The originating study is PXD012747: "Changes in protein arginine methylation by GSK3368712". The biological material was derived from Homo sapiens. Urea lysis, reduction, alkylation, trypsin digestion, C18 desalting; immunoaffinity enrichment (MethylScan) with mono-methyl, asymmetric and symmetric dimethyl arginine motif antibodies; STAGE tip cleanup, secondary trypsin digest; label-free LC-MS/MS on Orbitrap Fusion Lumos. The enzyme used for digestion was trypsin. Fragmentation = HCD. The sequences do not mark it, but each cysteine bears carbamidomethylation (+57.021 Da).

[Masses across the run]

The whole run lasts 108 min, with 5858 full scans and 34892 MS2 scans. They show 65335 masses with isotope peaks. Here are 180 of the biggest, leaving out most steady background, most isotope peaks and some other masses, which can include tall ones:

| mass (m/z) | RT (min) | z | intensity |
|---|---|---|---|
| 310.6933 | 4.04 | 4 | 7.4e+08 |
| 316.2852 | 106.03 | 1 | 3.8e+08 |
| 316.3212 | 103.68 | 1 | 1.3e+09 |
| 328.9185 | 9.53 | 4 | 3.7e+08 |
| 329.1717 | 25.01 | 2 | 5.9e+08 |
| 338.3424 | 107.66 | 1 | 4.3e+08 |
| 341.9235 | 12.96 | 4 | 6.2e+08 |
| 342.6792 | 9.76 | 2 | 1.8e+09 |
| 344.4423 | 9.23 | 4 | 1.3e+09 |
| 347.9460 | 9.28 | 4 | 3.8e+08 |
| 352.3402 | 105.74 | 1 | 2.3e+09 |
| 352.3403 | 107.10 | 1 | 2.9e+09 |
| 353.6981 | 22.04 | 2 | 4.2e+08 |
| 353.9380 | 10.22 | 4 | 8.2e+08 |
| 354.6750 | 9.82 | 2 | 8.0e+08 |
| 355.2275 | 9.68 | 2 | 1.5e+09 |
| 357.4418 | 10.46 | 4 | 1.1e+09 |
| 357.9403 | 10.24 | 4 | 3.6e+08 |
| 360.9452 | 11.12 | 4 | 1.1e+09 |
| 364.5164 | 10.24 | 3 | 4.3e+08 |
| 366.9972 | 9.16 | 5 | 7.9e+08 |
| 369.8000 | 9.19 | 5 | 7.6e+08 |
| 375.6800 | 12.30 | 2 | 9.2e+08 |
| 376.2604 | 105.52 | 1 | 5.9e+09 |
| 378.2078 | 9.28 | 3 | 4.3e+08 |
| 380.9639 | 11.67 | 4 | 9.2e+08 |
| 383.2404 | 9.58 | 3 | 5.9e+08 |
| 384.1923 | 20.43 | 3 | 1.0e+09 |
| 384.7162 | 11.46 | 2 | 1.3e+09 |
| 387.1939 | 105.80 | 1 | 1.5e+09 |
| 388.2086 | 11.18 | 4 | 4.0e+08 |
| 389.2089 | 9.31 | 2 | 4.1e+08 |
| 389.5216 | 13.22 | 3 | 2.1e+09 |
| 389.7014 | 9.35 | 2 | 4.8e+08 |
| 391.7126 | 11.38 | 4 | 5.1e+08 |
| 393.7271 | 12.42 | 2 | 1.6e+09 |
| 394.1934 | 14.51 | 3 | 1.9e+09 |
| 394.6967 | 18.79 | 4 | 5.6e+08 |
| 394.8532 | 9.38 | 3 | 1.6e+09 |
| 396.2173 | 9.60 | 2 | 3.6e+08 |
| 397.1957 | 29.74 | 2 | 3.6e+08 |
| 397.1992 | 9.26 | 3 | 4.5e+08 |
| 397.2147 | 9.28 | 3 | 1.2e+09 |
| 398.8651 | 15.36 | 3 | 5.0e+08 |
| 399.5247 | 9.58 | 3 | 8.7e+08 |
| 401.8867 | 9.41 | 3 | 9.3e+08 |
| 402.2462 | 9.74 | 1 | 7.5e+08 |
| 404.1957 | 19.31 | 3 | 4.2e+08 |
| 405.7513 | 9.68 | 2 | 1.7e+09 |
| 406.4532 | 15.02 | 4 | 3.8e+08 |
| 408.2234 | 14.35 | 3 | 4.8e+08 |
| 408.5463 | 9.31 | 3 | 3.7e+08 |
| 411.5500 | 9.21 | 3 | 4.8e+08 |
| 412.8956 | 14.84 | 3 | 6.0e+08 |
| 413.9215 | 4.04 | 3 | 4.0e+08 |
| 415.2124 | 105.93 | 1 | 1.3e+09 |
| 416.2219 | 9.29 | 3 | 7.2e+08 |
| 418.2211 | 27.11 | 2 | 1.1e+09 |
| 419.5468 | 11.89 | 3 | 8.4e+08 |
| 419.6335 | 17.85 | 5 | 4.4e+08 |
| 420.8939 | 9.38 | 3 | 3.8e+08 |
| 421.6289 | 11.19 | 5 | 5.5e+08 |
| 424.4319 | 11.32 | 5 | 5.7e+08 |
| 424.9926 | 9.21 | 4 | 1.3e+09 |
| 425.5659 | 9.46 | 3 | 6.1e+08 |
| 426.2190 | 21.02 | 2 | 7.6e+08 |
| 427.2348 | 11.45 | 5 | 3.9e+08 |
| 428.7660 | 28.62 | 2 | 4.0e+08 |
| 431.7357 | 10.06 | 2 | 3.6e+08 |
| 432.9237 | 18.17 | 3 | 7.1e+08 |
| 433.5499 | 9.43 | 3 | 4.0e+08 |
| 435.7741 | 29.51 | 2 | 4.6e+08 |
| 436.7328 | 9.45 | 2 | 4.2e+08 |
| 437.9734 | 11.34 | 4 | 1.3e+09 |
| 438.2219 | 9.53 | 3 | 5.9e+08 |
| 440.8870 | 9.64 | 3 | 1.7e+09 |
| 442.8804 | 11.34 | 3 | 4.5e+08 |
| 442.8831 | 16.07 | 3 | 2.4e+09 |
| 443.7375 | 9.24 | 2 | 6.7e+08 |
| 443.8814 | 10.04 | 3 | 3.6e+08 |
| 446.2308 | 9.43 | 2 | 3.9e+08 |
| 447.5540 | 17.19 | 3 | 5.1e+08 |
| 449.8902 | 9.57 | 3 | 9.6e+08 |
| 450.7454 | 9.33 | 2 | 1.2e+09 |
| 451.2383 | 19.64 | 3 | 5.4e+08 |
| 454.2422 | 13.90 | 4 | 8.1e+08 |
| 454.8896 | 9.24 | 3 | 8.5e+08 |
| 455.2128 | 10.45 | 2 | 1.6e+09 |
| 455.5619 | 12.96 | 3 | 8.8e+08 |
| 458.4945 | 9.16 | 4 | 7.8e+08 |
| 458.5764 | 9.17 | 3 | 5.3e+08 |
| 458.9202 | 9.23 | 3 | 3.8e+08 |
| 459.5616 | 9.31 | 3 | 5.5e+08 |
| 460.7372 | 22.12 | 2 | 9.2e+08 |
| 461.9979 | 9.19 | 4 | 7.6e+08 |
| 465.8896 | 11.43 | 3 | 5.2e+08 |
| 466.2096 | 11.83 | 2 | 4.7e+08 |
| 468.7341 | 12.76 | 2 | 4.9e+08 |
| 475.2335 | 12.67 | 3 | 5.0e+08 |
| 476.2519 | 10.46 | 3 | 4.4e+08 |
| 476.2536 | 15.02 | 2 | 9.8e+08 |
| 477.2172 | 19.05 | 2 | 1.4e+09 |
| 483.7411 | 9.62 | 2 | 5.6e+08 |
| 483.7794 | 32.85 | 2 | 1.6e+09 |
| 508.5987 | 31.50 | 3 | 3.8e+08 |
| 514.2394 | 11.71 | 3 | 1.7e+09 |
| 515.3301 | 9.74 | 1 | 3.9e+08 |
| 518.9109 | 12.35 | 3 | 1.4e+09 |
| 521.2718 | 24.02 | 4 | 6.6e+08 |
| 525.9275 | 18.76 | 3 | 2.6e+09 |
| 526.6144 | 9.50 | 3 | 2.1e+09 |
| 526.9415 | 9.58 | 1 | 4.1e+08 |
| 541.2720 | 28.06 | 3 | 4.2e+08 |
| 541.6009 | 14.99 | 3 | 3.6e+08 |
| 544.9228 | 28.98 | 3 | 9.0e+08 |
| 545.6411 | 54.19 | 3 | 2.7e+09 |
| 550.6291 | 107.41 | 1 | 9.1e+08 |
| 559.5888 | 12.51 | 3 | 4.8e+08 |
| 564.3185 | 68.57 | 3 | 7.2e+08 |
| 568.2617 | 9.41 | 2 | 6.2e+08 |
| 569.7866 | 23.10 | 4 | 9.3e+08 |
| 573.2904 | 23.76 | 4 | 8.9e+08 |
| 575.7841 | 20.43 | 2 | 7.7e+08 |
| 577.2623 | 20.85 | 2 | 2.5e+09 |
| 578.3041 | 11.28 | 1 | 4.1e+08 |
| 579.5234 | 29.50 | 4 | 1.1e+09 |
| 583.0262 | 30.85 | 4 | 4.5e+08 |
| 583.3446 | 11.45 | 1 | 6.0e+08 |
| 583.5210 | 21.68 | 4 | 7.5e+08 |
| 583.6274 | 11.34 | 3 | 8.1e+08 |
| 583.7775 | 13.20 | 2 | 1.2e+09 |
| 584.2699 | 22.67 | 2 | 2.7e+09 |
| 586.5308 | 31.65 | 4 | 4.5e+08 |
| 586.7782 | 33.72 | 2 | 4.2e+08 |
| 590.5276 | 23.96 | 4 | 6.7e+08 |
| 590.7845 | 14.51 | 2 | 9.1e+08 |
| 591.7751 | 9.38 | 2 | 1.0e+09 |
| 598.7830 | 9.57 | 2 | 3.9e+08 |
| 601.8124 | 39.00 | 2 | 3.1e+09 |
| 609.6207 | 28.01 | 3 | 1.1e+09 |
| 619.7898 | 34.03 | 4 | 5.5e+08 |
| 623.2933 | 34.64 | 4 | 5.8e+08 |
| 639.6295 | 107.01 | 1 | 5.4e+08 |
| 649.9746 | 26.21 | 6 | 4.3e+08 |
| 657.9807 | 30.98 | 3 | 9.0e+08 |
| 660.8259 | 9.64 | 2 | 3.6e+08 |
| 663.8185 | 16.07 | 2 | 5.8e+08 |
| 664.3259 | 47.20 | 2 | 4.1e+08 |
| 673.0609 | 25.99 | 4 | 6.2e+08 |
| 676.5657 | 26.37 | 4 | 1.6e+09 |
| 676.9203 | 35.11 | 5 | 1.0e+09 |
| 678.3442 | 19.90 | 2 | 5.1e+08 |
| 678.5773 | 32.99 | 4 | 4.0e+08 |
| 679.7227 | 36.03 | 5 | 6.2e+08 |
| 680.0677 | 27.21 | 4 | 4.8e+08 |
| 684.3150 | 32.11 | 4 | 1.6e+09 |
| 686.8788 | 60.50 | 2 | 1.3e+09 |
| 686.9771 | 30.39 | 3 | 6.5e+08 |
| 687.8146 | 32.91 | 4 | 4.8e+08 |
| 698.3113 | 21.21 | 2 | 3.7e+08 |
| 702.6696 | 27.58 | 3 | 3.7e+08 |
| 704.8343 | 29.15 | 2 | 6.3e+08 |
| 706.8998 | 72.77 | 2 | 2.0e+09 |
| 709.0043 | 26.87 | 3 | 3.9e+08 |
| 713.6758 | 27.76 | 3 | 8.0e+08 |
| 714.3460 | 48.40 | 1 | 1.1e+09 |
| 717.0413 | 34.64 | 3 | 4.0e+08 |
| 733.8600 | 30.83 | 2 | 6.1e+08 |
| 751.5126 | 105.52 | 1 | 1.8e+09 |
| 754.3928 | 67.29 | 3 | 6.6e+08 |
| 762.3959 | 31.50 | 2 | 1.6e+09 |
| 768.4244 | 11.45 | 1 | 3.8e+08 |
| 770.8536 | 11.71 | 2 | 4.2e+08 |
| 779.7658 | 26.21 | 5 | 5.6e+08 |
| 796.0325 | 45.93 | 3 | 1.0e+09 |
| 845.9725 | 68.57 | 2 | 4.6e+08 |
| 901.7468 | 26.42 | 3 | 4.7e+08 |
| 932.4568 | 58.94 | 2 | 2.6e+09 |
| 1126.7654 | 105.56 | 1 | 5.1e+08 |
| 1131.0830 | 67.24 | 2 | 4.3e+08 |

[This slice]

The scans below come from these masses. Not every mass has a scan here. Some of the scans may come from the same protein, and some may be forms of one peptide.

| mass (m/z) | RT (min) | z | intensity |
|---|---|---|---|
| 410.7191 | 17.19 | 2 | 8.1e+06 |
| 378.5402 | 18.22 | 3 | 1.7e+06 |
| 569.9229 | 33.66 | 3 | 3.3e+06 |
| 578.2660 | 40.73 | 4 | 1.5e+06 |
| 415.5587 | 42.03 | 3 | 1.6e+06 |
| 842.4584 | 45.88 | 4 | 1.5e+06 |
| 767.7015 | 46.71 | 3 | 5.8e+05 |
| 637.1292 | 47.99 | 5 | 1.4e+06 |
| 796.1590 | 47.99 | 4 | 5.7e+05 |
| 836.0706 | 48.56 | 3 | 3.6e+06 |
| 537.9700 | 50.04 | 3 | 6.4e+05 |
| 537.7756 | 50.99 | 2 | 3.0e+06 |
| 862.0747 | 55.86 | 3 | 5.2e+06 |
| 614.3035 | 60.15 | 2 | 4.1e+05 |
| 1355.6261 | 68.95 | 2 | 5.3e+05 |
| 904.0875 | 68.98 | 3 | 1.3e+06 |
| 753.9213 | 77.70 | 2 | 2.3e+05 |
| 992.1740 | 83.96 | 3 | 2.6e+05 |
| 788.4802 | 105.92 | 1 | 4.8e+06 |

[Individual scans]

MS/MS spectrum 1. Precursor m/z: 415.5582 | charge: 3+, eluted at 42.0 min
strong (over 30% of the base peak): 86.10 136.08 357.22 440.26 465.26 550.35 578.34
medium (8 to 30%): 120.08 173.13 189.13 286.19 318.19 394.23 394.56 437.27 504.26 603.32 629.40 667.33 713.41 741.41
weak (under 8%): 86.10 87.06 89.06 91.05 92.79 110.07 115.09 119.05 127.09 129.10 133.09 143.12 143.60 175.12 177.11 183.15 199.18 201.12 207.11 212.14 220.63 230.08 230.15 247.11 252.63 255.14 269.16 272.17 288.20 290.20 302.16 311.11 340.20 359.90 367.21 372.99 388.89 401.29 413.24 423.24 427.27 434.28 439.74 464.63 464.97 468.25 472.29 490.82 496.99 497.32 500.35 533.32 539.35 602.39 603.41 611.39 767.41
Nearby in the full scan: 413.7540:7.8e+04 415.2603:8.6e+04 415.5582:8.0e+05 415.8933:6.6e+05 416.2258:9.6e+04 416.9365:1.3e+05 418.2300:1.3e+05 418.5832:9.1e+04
Peak identities: 189.13 is y1, 286.19 is y2, 143.60 is y2(2+), 357.22 is y3, 504.26 is y4, 252.63 is y4(2+), 667.33 is y5, 318.19 is b2, 465.26 is b3, 578.34 is b4, 741.41 is b5, 269.16 is y2-17, 340.20 is y3-17, 440.26 is y4-64, 220.63 is y4-64(2+), 603.32 is y5-64, 290.20 is a2, 437.27 is a3, 550.35 is a4, 713.41 is a5, 394.23 is p-64(3+), 311.11 is int(YM(ox)), 86.10 is imm(L/I), 120.08 is imm(F), 136.08 is imm(Y), 394.56 is p-64(3+) M+1
Candidates, best first:
#1 R(me)FFLYM(ox)APR(me) (0.90)

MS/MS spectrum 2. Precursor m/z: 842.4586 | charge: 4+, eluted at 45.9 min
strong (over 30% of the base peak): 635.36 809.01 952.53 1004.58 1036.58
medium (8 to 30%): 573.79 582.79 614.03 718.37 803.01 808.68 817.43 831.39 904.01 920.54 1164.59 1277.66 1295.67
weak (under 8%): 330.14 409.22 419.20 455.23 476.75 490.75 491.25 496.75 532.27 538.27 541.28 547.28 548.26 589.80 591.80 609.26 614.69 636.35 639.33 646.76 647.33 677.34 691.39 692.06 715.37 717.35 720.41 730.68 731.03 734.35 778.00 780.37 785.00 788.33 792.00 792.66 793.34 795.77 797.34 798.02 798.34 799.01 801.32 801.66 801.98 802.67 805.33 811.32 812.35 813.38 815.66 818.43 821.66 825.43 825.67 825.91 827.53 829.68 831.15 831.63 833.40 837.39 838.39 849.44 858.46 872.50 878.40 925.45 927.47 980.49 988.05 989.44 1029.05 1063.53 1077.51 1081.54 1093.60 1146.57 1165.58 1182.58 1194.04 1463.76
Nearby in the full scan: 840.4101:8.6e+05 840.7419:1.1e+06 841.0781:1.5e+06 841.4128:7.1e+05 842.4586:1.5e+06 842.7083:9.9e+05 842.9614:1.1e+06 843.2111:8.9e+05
Peak identities: 720.41 is y13(2+), 904.01 is y17(2+), 952.53 is y18(2+), 635.36 is y18(3+), 988.05 is y19(2+), 1036.58 is y20(2+), 691.39 is y20(3+), 491.25 is b5, 718.37 is b7, 817.43 is b8, 409.22 is b8(2+), 980.49 is b9, 490.75 is b9(2+), 1081.54 is b10, 541.28 is b10(2+), 1182.58 is b11, 591.80 is b11(2+), 1295.67 is b12, 1463.76 is b14, 920.54 is y18-64(2+), 1004.58 is y20-64(2+), 1063.53 is b10-18, 532.27 is b10-18(2+), 1164.59 is b11-18, 1165.58 is b11-17, 582.79 is b11-18(2+), 1277.66 is b12-18, 639.33 is b12-18(2+), 548.26 is int(PANHQ), 647.33 is int(PANHQV)
Candidates, best first:
#1 APANHQVVYTTLPAPPAQAPLR(me2)GTVM(ox)QAPAVR (0.30)

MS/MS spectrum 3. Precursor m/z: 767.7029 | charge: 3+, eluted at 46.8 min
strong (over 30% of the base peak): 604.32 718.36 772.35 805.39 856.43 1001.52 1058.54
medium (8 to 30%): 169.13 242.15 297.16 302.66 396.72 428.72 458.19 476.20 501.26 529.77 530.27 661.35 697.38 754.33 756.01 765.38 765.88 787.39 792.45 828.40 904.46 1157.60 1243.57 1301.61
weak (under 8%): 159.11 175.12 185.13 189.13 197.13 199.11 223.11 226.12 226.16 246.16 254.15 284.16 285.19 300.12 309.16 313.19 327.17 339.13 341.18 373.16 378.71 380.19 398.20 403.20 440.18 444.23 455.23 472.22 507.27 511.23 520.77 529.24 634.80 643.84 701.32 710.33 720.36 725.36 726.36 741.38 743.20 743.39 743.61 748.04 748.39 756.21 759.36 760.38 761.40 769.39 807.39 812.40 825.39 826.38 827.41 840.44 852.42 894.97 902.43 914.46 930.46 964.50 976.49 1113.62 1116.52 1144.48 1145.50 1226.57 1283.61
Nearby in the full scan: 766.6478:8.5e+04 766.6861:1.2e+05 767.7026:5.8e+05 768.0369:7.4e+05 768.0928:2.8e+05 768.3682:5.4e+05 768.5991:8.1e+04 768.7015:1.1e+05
Peak identities: 189.13 is y1, 246.16 is y2, 507.27 is y5, 604.32 is y6, 302.66 is y6(2+), 661.35 is y7, 718.36 is y8, 805.39 is y9, 403.20 is y9(2+), 904.46 is y10, 1001.52 is y11, 501.26 is y11(2+), 1058.54 is y12, 529.77 is y12(2+), 1157.60 is y13, 765.38 is y17(2+), 476.20 is b5, 701.32 is b7, 772.35 is b8, 1144.48 is b12, 1243.57 is b13, 787.39 is y9-18, 444.23 is y10-17(2+), 520.77 is y12-18(2+), 458.19 is b5-18, 754.33 is b8-18, 169.13 is int(PV-28), 197.13 is int(PV), 199.11 is int(TP), 226.12 is int(PQ), 254.15 is int(VGP), 284.16 is int(PVS), 297.16 is int(PQA), 309.16 is int(TPQ-18), 327.17 is int(TPQ), 341.18 is int(GPVS), 373.16 is int(PMSG), 398.20 is int(TPQA), 472.22 is int(PMSGV), 529.24 is int(PMSGVG), 530.27 is y12(2+) M+1, 765.88 is y17(2+) M+1
Candidates, best first:
#1 TGSETPQAPMSGVGPVSGGPGGFGR(me) (0.99)

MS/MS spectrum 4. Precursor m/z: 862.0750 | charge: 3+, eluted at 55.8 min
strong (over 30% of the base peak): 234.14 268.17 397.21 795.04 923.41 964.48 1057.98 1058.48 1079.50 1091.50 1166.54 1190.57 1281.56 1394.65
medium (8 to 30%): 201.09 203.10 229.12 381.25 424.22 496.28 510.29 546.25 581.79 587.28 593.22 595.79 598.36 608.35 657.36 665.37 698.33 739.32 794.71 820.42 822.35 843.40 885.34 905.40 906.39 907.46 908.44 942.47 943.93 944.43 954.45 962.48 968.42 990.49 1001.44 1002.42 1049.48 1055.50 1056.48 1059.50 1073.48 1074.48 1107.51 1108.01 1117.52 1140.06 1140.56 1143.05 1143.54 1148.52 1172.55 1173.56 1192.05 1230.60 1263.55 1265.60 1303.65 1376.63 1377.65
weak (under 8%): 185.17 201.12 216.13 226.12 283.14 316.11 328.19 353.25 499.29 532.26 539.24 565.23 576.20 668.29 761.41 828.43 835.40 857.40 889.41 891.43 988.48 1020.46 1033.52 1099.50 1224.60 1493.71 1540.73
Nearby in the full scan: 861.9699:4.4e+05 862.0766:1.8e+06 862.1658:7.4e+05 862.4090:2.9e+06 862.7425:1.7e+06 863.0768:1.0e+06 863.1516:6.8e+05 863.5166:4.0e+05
Peak identities: nothing assigned
Candidates, best first: unknown

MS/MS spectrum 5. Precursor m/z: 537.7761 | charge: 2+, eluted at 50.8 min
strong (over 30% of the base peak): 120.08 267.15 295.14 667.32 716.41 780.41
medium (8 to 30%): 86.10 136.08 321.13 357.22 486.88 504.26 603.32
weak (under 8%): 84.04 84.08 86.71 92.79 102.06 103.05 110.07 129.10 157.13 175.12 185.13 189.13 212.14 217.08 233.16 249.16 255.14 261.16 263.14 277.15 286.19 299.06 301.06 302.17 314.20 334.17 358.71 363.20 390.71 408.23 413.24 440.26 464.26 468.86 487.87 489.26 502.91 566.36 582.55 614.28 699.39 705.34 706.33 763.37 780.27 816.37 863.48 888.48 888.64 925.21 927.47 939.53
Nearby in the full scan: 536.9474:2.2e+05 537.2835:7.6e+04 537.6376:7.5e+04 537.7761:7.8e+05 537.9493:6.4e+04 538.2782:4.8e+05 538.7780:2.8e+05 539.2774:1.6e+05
Against scan 1, this peptide measures about 170.12 Da lighter. Recurring here: that scan's y1, y2, y3, y4 and y5. Moved by the same mass: scan 1's b3 to 295.14 (b2 here), b4 to 408.23 (b3 here).
Peak identities: 189.13 is y1, 286.19 is y2, 357.22 is y3, 504.26 is y4, 667.32 is y5, 334.17 is y5(2+), 780.41 is y6, 390.71 is y6(2+), 927.47 is y7, 295.14 is b2, 408.23 is b3, 440.26 is y4-64, 603.32 is y5-64, 302.17 is y5-64(2+), 716.41 is y6-64, 763.37 is y6-17, 358.71 is y6-64(2+), 863.48 is y7-64, 267.15 is a2, 233.16 is int(FL-28), 249.16 is int(LY-28), 261.16 is int(FL), 277.15 is int(LY), 86.10 is imm(L/I), 120.08 is imm(F), 136.08 is imm(Y)
Candidates, best first:
#1 FFLYM(ox)APR(me) (0.99)

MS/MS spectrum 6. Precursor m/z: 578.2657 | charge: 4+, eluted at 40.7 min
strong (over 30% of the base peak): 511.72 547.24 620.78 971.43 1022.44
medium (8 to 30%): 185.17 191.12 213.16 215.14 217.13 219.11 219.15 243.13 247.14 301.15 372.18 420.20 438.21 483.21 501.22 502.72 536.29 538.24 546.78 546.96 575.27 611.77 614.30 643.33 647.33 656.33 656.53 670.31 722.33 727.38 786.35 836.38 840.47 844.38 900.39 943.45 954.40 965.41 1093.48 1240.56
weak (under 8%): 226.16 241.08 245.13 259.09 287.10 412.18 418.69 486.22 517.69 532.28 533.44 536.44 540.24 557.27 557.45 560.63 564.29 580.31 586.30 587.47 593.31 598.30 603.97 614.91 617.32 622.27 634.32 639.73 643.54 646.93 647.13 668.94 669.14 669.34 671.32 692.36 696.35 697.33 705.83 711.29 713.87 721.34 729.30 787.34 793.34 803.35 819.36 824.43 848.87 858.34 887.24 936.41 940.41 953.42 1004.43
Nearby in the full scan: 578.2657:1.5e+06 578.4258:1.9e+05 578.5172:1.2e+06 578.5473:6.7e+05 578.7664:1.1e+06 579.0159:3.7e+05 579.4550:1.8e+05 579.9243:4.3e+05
Peak identities: 301.15 is y3, 438.21 is y4, 575.27 is y5, 722.33 is y6, 836.38 is y7, 418.69 is y7(2+), 965.41 is y8, 483.21 is y8(2+), 1022.44 is y9, 511.72 is y9(2+), 1093.48 is y10, 547.24 is y10(2+), 1240.56 is y11, 620.78 is y11(2+), 670.31 is y12(2+), 705.83 is y13(2+), 848.87 is y16(2+), 243.13 is b2, 372.18 is b3, 501.22 is b4, 614.30 is b5, 671.32 is b6, 786.35 is b7, 900.39 is b8, 971.43 is b9, 420.20 is y4-18, 557.27 is y5-18, 819.36 is y7-17, 1004.43 is y9-18, 502.72 is y9-18(2+), 538.24 is y10-18(2+), 611.77 is y11-18(2+), 697.33 is y13-17(2+), 953.42 is b9-18, 954.40 is b9-17, 215.14 is a2, 643.33 is a6, 191.12 is int(FA-28), 219.11 is int(FA), 219.15 is int(VF-28), 241.08 is int(EE-18), 247.14 is int(VF), 259.09 is int(EE), 287.10 is int(GDN)
Candidates, best first:
#1 IEEELGDNAVFAGENFHHGD(-h2o)K (0.85)

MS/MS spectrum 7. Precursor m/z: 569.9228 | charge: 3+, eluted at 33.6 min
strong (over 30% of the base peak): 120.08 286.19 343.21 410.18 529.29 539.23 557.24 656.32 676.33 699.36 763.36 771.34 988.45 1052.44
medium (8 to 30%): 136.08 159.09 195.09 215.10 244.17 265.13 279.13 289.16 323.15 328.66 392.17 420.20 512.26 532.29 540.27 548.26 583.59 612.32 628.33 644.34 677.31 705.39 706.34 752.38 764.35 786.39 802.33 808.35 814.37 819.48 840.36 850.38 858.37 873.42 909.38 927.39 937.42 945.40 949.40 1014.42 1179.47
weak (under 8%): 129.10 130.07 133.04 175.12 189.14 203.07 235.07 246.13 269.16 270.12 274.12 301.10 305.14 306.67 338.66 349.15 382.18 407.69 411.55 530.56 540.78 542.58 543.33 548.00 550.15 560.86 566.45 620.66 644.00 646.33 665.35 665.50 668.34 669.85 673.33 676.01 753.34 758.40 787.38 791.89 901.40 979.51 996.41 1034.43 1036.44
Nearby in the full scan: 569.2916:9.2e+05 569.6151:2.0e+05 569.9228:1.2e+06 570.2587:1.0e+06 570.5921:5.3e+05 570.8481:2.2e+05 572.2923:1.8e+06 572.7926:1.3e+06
Peak identities: 189.14 is y1, 286.19 is y2, 343.21 is y3, 529.29 is y4, 676.33 is y5, 338.66 is y5(2+), 763.36 is y6, 382.18 is y6(2+), 850.38 is y7, 937.42 is y8, 1052.44 is y9, 195.09 is b2, 323.15 is b3, 410.18 is b4, 557.24 is b5, 279.13 is b5(2+), 656.32 is b6, 328.66 is b6(2+), 771.34 is b7, 858.37 is b8, 945.40 is b9, 1179.47 is b11, 269.16 is y2-17, 512.26 is y4-17, 612.32 is y5-64, 306.67 is y5-64(2+), 699.36 is y6-64, 786.39 is y7-64, 873.42 is y8-64, 988.45 is y9-64, 1034.43 is y9-18, 305.14 is b3-18, 392.17 is b4-18, 539.23 is b5-18, 270.12 is b5-18(2+), 753.34 is b7-18, 840.36 is b8-18, 927.39 is b9-18, 1014.42 is b10-18, 203.07 is int(DS), 215.10 is int(VD), 235.07 is int(SM(ox)), 120.08 is imm(F), 159.09 is imm(W)
Candidates, best first:
#1 HGQSFVDSSSM(ox)WGPR(me) (0.99)

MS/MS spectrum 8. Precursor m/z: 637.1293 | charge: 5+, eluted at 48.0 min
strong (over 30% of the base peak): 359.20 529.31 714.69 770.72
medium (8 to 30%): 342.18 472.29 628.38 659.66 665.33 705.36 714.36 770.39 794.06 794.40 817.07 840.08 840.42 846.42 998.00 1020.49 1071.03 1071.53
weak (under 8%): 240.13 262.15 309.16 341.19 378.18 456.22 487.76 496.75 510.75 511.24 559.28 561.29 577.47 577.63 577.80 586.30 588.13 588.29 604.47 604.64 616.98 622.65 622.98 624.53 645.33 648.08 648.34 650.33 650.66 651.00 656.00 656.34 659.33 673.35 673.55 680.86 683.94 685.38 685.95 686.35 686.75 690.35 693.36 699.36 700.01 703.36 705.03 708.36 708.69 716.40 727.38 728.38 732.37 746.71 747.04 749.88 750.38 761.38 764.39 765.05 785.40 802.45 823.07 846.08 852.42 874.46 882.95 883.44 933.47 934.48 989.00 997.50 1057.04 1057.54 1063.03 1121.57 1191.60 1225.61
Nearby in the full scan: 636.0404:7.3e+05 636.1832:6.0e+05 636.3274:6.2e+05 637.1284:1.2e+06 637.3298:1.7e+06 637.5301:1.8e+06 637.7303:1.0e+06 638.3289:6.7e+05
Peak identities: 262.15 is y2, 359.20 is y3, 472.29 is y4, 529.31 is y5, 628.38 is y6, 802.45 is y8, 883.44 is b7, 1020.49 is b8, 510.75 is b8(2+), 559.28 is b9(2+), 882.95 is b15(2+), 933.47 is b16(2+), 622.65 is b16(3+), 997.50 is b17(2+), 665.33 is b17(3+), 1071.03 is b18(2+), 714.36 is b18(3+), 746.71 is b19(3+), 770.39 is b20(3+), 794.06 is b21(3+), 823.07 is b22(3+), 341.19 is y3-18, 342.18 is y3-17, 650.33 is y13-17(2+), 1225.61 is b22-17(2+), 240.13 is int(PAA), 622.98 is b16(3+) M+1, 714.69 is b18(3+) M+1, 770.72 is b20(3+) M+1, 794.40 is b21(3+) M+1, 998.00 is b17(2+) M+1, 1071.53 is b18(2+) M+1
Candidates, best first:
#1 YGDIR(me)TYHPPAQLTHTQFPAASSVGLPSR (0.99)

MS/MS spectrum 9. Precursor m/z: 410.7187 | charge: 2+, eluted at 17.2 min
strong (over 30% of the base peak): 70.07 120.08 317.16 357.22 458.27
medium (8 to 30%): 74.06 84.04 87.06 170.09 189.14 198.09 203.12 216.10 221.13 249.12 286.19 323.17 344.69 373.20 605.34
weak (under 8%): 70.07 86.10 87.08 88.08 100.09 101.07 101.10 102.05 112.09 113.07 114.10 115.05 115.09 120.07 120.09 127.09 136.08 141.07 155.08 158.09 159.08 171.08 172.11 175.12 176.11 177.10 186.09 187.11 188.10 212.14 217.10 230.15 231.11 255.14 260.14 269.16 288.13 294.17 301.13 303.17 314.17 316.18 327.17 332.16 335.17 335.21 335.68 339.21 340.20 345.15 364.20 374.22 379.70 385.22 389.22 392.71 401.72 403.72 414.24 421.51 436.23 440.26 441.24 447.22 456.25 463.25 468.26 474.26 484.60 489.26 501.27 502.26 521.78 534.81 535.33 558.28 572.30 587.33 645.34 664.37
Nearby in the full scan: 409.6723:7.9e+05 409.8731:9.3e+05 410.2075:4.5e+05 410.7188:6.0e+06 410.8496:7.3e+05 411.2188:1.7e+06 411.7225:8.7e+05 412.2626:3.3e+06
Peak identities: 189.14 is y1, 286.19 is y2, 357.22 is y3, 458.27 is y4, 605.34 is y5, 303.17 is y5(2+), 115.05 is b2, 216.10 is b3, 172.11 is y1-17, 269.16 is y2-17, 339.21 is y3-18, 340.20 is y3-17, 440.26 is y4-18, 441.24 is y4-17, 221.13 is y4-17(2+), 587.33 is y5-18, 294.17 is y5-18(2+), 344.69 is y6-18(2+), 373.20 is y7-18(2+), 198.09 is b3-18, 345.15 is b4-18, 87.06 is a2, 188.10 is a3, 401.72 is p-18(2+), 141.07 is int(GT-18), 159.08 is int(GT), 231.11 is int(TF-18), 249.12 is int(TF), 70.07 is imm(P), 74.06 is imm(T), 120.08 is imm(F)
Candidates, best first:
#1 GGTFTAPR(me) (0.95)

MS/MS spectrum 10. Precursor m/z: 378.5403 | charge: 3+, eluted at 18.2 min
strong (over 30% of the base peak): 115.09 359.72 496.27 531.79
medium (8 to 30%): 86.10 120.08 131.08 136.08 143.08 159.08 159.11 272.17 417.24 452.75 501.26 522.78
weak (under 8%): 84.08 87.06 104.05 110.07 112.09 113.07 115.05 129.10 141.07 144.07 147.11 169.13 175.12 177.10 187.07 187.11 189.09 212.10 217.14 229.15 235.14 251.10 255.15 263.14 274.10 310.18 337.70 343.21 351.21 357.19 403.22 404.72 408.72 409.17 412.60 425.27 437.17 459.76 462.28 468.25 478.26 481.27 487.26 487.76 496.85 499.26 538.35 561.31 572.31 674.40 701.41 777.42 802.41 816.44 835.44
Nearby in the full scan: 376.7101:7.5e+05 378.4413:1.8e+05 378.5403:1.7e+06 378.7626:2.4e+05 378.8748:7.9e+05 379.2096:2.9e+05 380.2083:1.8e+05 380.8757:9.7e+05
Peak identities: 175.12 is y1, 272.17 is y2, 359.72 is y5(2+), 417.24 is y6(2+), 452.75 is y7(2+), 496.27 is y8(2+), 531.79 is y9(2+), 143.08 is b2, 255.15 is y2-17, 425.27 is y3-17, 538.35 is y4-17, 701.41 is y5-17, 351.21 is y5-17(2+), 816.44 is y6-17, 408.72 is y6-17(2+), 487.26 is y8-18(2+), 487.76 is y8-17(2+), 522.78 is y9-18(2+), 212.10 is b3-18, 115.09 is a2, 131.08 is int(AS-28), 141.07 is int(AS-18), 159.08 is int(AS), 187.07 is int(AD), 274.10 is int(SAD), 437.17 is int(SADY), 86.10 is imm(L/I), 112.09 is imm(R-17), 136.08 is imm(Y)
Candidates, best first:
#1 AASADYLR(me)PR (0.99)

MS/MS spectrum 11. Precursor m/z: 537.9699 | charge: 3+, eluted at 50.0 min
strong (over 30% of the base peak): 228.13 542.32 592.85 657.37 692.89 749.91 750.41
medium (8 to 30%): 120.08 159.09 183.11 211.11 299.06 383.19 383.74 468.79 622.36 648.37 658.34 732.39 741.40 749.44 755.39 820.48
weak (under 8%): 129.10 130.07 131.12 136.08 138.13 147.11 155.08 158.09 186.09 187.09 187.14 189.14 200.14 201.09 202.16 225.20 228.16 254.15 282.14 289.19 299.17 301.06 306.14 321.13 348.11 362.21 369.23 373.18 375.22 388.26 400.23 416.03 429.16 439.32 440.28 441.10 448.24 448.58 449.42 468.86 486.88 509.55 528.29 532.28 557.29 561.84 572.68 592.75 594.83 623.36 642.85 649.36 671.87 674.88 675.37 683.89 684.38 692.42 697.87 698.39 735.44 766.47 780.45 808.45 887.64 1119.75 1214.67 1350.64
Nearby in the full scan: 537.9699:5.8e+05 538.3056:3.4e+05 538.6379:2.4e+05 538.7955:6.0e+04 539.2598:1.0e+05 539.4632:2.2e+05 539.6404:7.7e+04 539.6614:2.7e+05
Peak identities: 189.14 is y1, 400.23 is y3, 766.47 is y6, 383.74 is y6(2+), 440.28 is y7(2+), 468.79 is y8(2+), 542.32 is y9(2+), 592.85 is y10(2+), 657.37 is y11(2+), 692.89 is y12(2+), 749.91 is y13(2+), 228.13 is b2, 299.17 is b3, 749.44 is y6-17, 375.22 is y6-17(2+), 648.37 is y11-18(2+), 683.89 is y12-18(2+), 211.11 is b2-17, 282.14 is b3-17, 200.14 is a2, 158.09 is int(NA-28), 186.09 is int(NA), 201.09 is int(AE), 306.14 is int(TFG), 120.08 is imm(F), 750.41 is y13(2+) M+1
Candidates, best first:
#1 LNAETFGIPLRPNR(me) (0.80)
#2 LNAETFGIPLR(me)PNR (0.20)

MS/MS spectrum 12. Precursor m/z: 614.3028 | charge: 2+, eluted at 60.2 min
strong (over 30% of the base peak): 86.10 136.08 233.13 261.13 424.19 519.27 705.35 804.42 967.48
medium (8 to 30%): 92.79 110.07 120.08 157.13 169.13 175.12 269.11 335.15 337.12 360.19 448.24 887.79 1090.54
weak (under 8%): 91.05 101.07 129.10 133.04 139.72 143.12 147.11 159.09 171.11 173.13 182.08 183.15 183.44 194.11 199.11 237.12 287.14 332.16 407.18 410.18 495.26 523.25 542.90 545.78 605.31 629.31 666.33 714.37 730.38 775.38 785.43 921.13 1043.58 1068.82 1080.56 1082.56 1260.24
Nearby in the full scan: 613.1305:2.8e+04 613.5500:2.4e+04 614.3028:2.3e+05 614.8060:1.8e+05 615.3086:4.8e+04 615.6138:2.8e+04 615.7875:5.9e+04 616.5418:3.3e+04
Peak identities: 175.12 is y1, 335.15 is y2, 448.24 is y3, 519.27 is y4, 705.35 is y5, 804.42 is y6, 967.48 is y7, 1080.56 is y8, 261.13 is b2, 424.19 is b3, 523.25 is b4, 360.19 is b3-64, 233.13 is a2, 495.26 is a4, 86.10 is imm(L/I), 133.04 is imm(C(cam)), 136.08 is imm(Y), 159.09 is imm(W)
Candidates, best first:
#1 M(ox)LYVWALCR (0.99)

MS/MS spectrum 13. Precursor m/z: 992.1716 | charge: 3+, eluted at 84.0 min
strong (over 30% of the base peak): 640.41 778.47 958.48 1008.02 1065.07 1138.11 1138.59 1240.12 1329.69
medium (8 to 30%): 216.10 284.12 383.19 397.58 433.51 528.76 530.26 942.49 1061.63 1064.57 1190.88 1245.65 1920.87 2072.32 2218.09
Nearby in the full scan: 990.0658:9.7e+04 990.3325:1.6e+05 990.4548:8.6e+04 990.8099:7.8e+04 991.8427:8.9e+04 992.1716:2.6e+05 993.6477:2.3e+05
Peak identities: nothing assigned
Candidates, best first: no peptide assigned

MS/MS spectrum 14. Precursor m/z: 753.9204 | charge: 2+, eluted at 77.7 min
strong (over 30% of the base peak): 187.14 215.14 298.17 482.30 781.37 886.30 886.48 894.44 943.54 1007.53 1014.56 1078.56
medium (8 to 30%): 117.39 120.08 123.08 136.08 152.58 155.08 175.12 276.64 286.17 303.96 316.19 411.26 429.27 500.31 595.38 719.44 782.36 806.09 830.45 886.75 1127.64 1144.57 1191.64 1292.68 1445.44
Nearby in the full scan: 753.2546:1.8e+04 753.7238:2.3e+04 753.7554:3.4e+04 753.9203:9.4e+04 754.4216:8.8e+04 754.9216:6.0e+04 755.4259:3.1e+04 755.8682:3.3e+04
Peak identities: 175.12 is y1, 781.37 is y5, 894.44 is y6, 1007.53 is y7, 1078.56 is y8, 1191.64 is y9, 1292.68 is y10, 215.14 is b2, 316.19 is b3, 429.27 is b4, 500.31 is b5, 1014.56 is y8-64, 298.17 is b3-18, 411.26 is b4-18, 482.30 is b5-18, 595.38 is b6-18, 187.14 is a2, 286.17 is int(TLA)
Candidates, best first:
#1 TLTLALIW(diox)QLM(ox)R (0.85)

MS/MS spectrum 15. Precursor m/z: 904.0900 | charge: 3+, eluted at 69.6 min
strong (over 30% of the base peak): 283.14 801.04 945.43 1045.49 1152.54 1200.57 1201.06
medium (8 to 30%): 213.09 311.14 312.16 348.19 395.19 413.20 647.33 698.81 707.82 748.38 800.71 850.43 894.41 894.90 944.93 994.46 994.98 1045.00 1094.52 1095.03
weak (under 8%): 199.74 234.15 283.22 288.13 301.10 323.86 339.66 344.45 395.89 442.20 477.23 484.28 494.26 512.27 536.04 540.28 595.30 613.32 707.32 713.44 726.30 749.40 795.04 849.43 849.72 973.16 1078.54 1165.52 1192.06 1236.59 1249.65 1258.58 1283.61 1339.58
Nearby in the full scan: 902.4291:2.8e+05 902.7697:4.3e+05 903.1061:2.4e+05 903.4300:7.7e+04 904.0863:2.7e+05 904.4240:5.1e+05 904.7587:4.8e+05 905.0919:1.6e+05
Peak identities: 234.15 is y2, 348.19 is y3, 477.23 is y4, 647.33 is y6, 748.38 is y7, 849.43 is y8, 1078.54 is y10, 1236.59 is y12, 894.41 is y16(2+), 944.93 is y17(2+), 994.46 is y18(2+), 1045.00 is y19(2+), 1094.52 is y20(2+), 1200.57 is y22(2+), 800.71 is y22(3+), 311.14 is b2, 1192.06 is y22-17(2+), 283.14 is a2, 312.16 is int(PDV), 413.20 is int(PDVT), 512.27 is int(PDVTV), 613.32 is int(PDVTVT), 894.90 is y16(2+) M+1, 945.43 is y17(2+) M+1, 1095.03 is y20(2+) M+1, 1201.06 is y22(2+) M+1
Candidates, best first:
#1 YFPDVTVTWEVDGTTQTTGIENSK + a sodium ion in place of a proton (+21.982 Da) (site open) (0.90)

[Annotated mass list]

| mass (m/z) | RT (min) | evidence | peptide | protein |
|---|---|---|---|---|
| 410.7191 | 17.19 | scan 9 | GGTFTAPR(me) | LSM14A |
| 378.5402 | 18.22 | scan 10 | AASADYLR(me)PR | EIF4ENIF1 |
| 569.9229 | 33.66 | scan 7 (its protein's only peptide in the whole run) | HGQSFVDSSSM(ox)WGPR(me) | CHD7 (rests on one peptide) |
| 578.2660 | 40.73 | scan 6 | IEEELGDNAVFAGENFHHGD(-h2o)K | ENO1 of Saccharomyces cerevisiae, a contaminant |
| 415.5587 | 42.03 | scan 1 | R(me)FFLYM(ox)APR(me) | ATF7IP |
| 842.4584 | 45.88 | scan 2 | APANHQVVYTTLPAPPAQAPLR(me2)GTVM(ox)QAPAVR (only a guess) | ATF7IP (or a close relative), if the peptide is right |
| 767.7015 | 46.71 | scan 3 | TGSETPQAPMSGVGPVSGGPGGFGR(me) | PSPC1 |
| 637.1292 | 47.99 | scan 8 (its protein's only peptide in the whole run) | YGDIR(me)TYHPPAQLTHTQFPAASSVGLPSR | SPEN (rests on one peptide) |
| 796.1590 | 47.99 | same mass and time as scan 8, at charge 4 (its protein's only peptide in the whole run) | YGDIR(me)TYHPPAQLTHTQFPAASSVGLPSR | SPEN (rests on one peptide) |
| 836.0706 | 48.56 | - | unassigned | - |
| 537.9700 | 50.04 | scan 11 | LNAETFGIPLRPNR(me) (site uncertain) | LSM14A |
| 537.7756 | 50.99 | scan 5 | FFLYM(ox)APR(me) | ATF7IP |
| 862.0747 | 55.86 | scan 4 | unassigned | - |
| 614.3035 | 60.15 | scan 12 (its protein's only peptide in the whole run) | M(ox)LYVWALCR | TIMM44 (rests on one peptide) |
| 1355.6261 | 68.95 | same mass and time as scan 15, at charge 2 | YFPDVTVTWEVDGTTQTTGIENSK with a sodium ion in place of a proton (+21.982 Da); the site is not settled | - |
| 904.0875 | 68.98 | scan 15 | YFPDVTVTWEVDGTTQTTGIENSK + a sodium ion in place of a proton (+21.982 Da) (site open) | - |
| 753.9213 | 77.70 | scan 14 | TLTLALIW(diox)QLM(ox)R | LCP1 |
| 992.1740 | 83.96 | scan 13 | unassigned | - |
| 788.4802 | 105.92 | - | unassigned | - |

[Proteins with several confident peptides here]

- Scans 1 and 5: 2 peptides of Isoform 2 of Activating transcription factor 7-interacting protein 1 (ATF7IP, Q6VMQ6-2). These scans cover residues 1095-1103 of its 1105 residues. Scan 2 may belong here too.
- Scans 9 and 11: 2 peptides of Protein LSM14 homolog A (LSM14A, Q8ND56). These scans cover residues 391-404 and 428-435 of its 463 residues.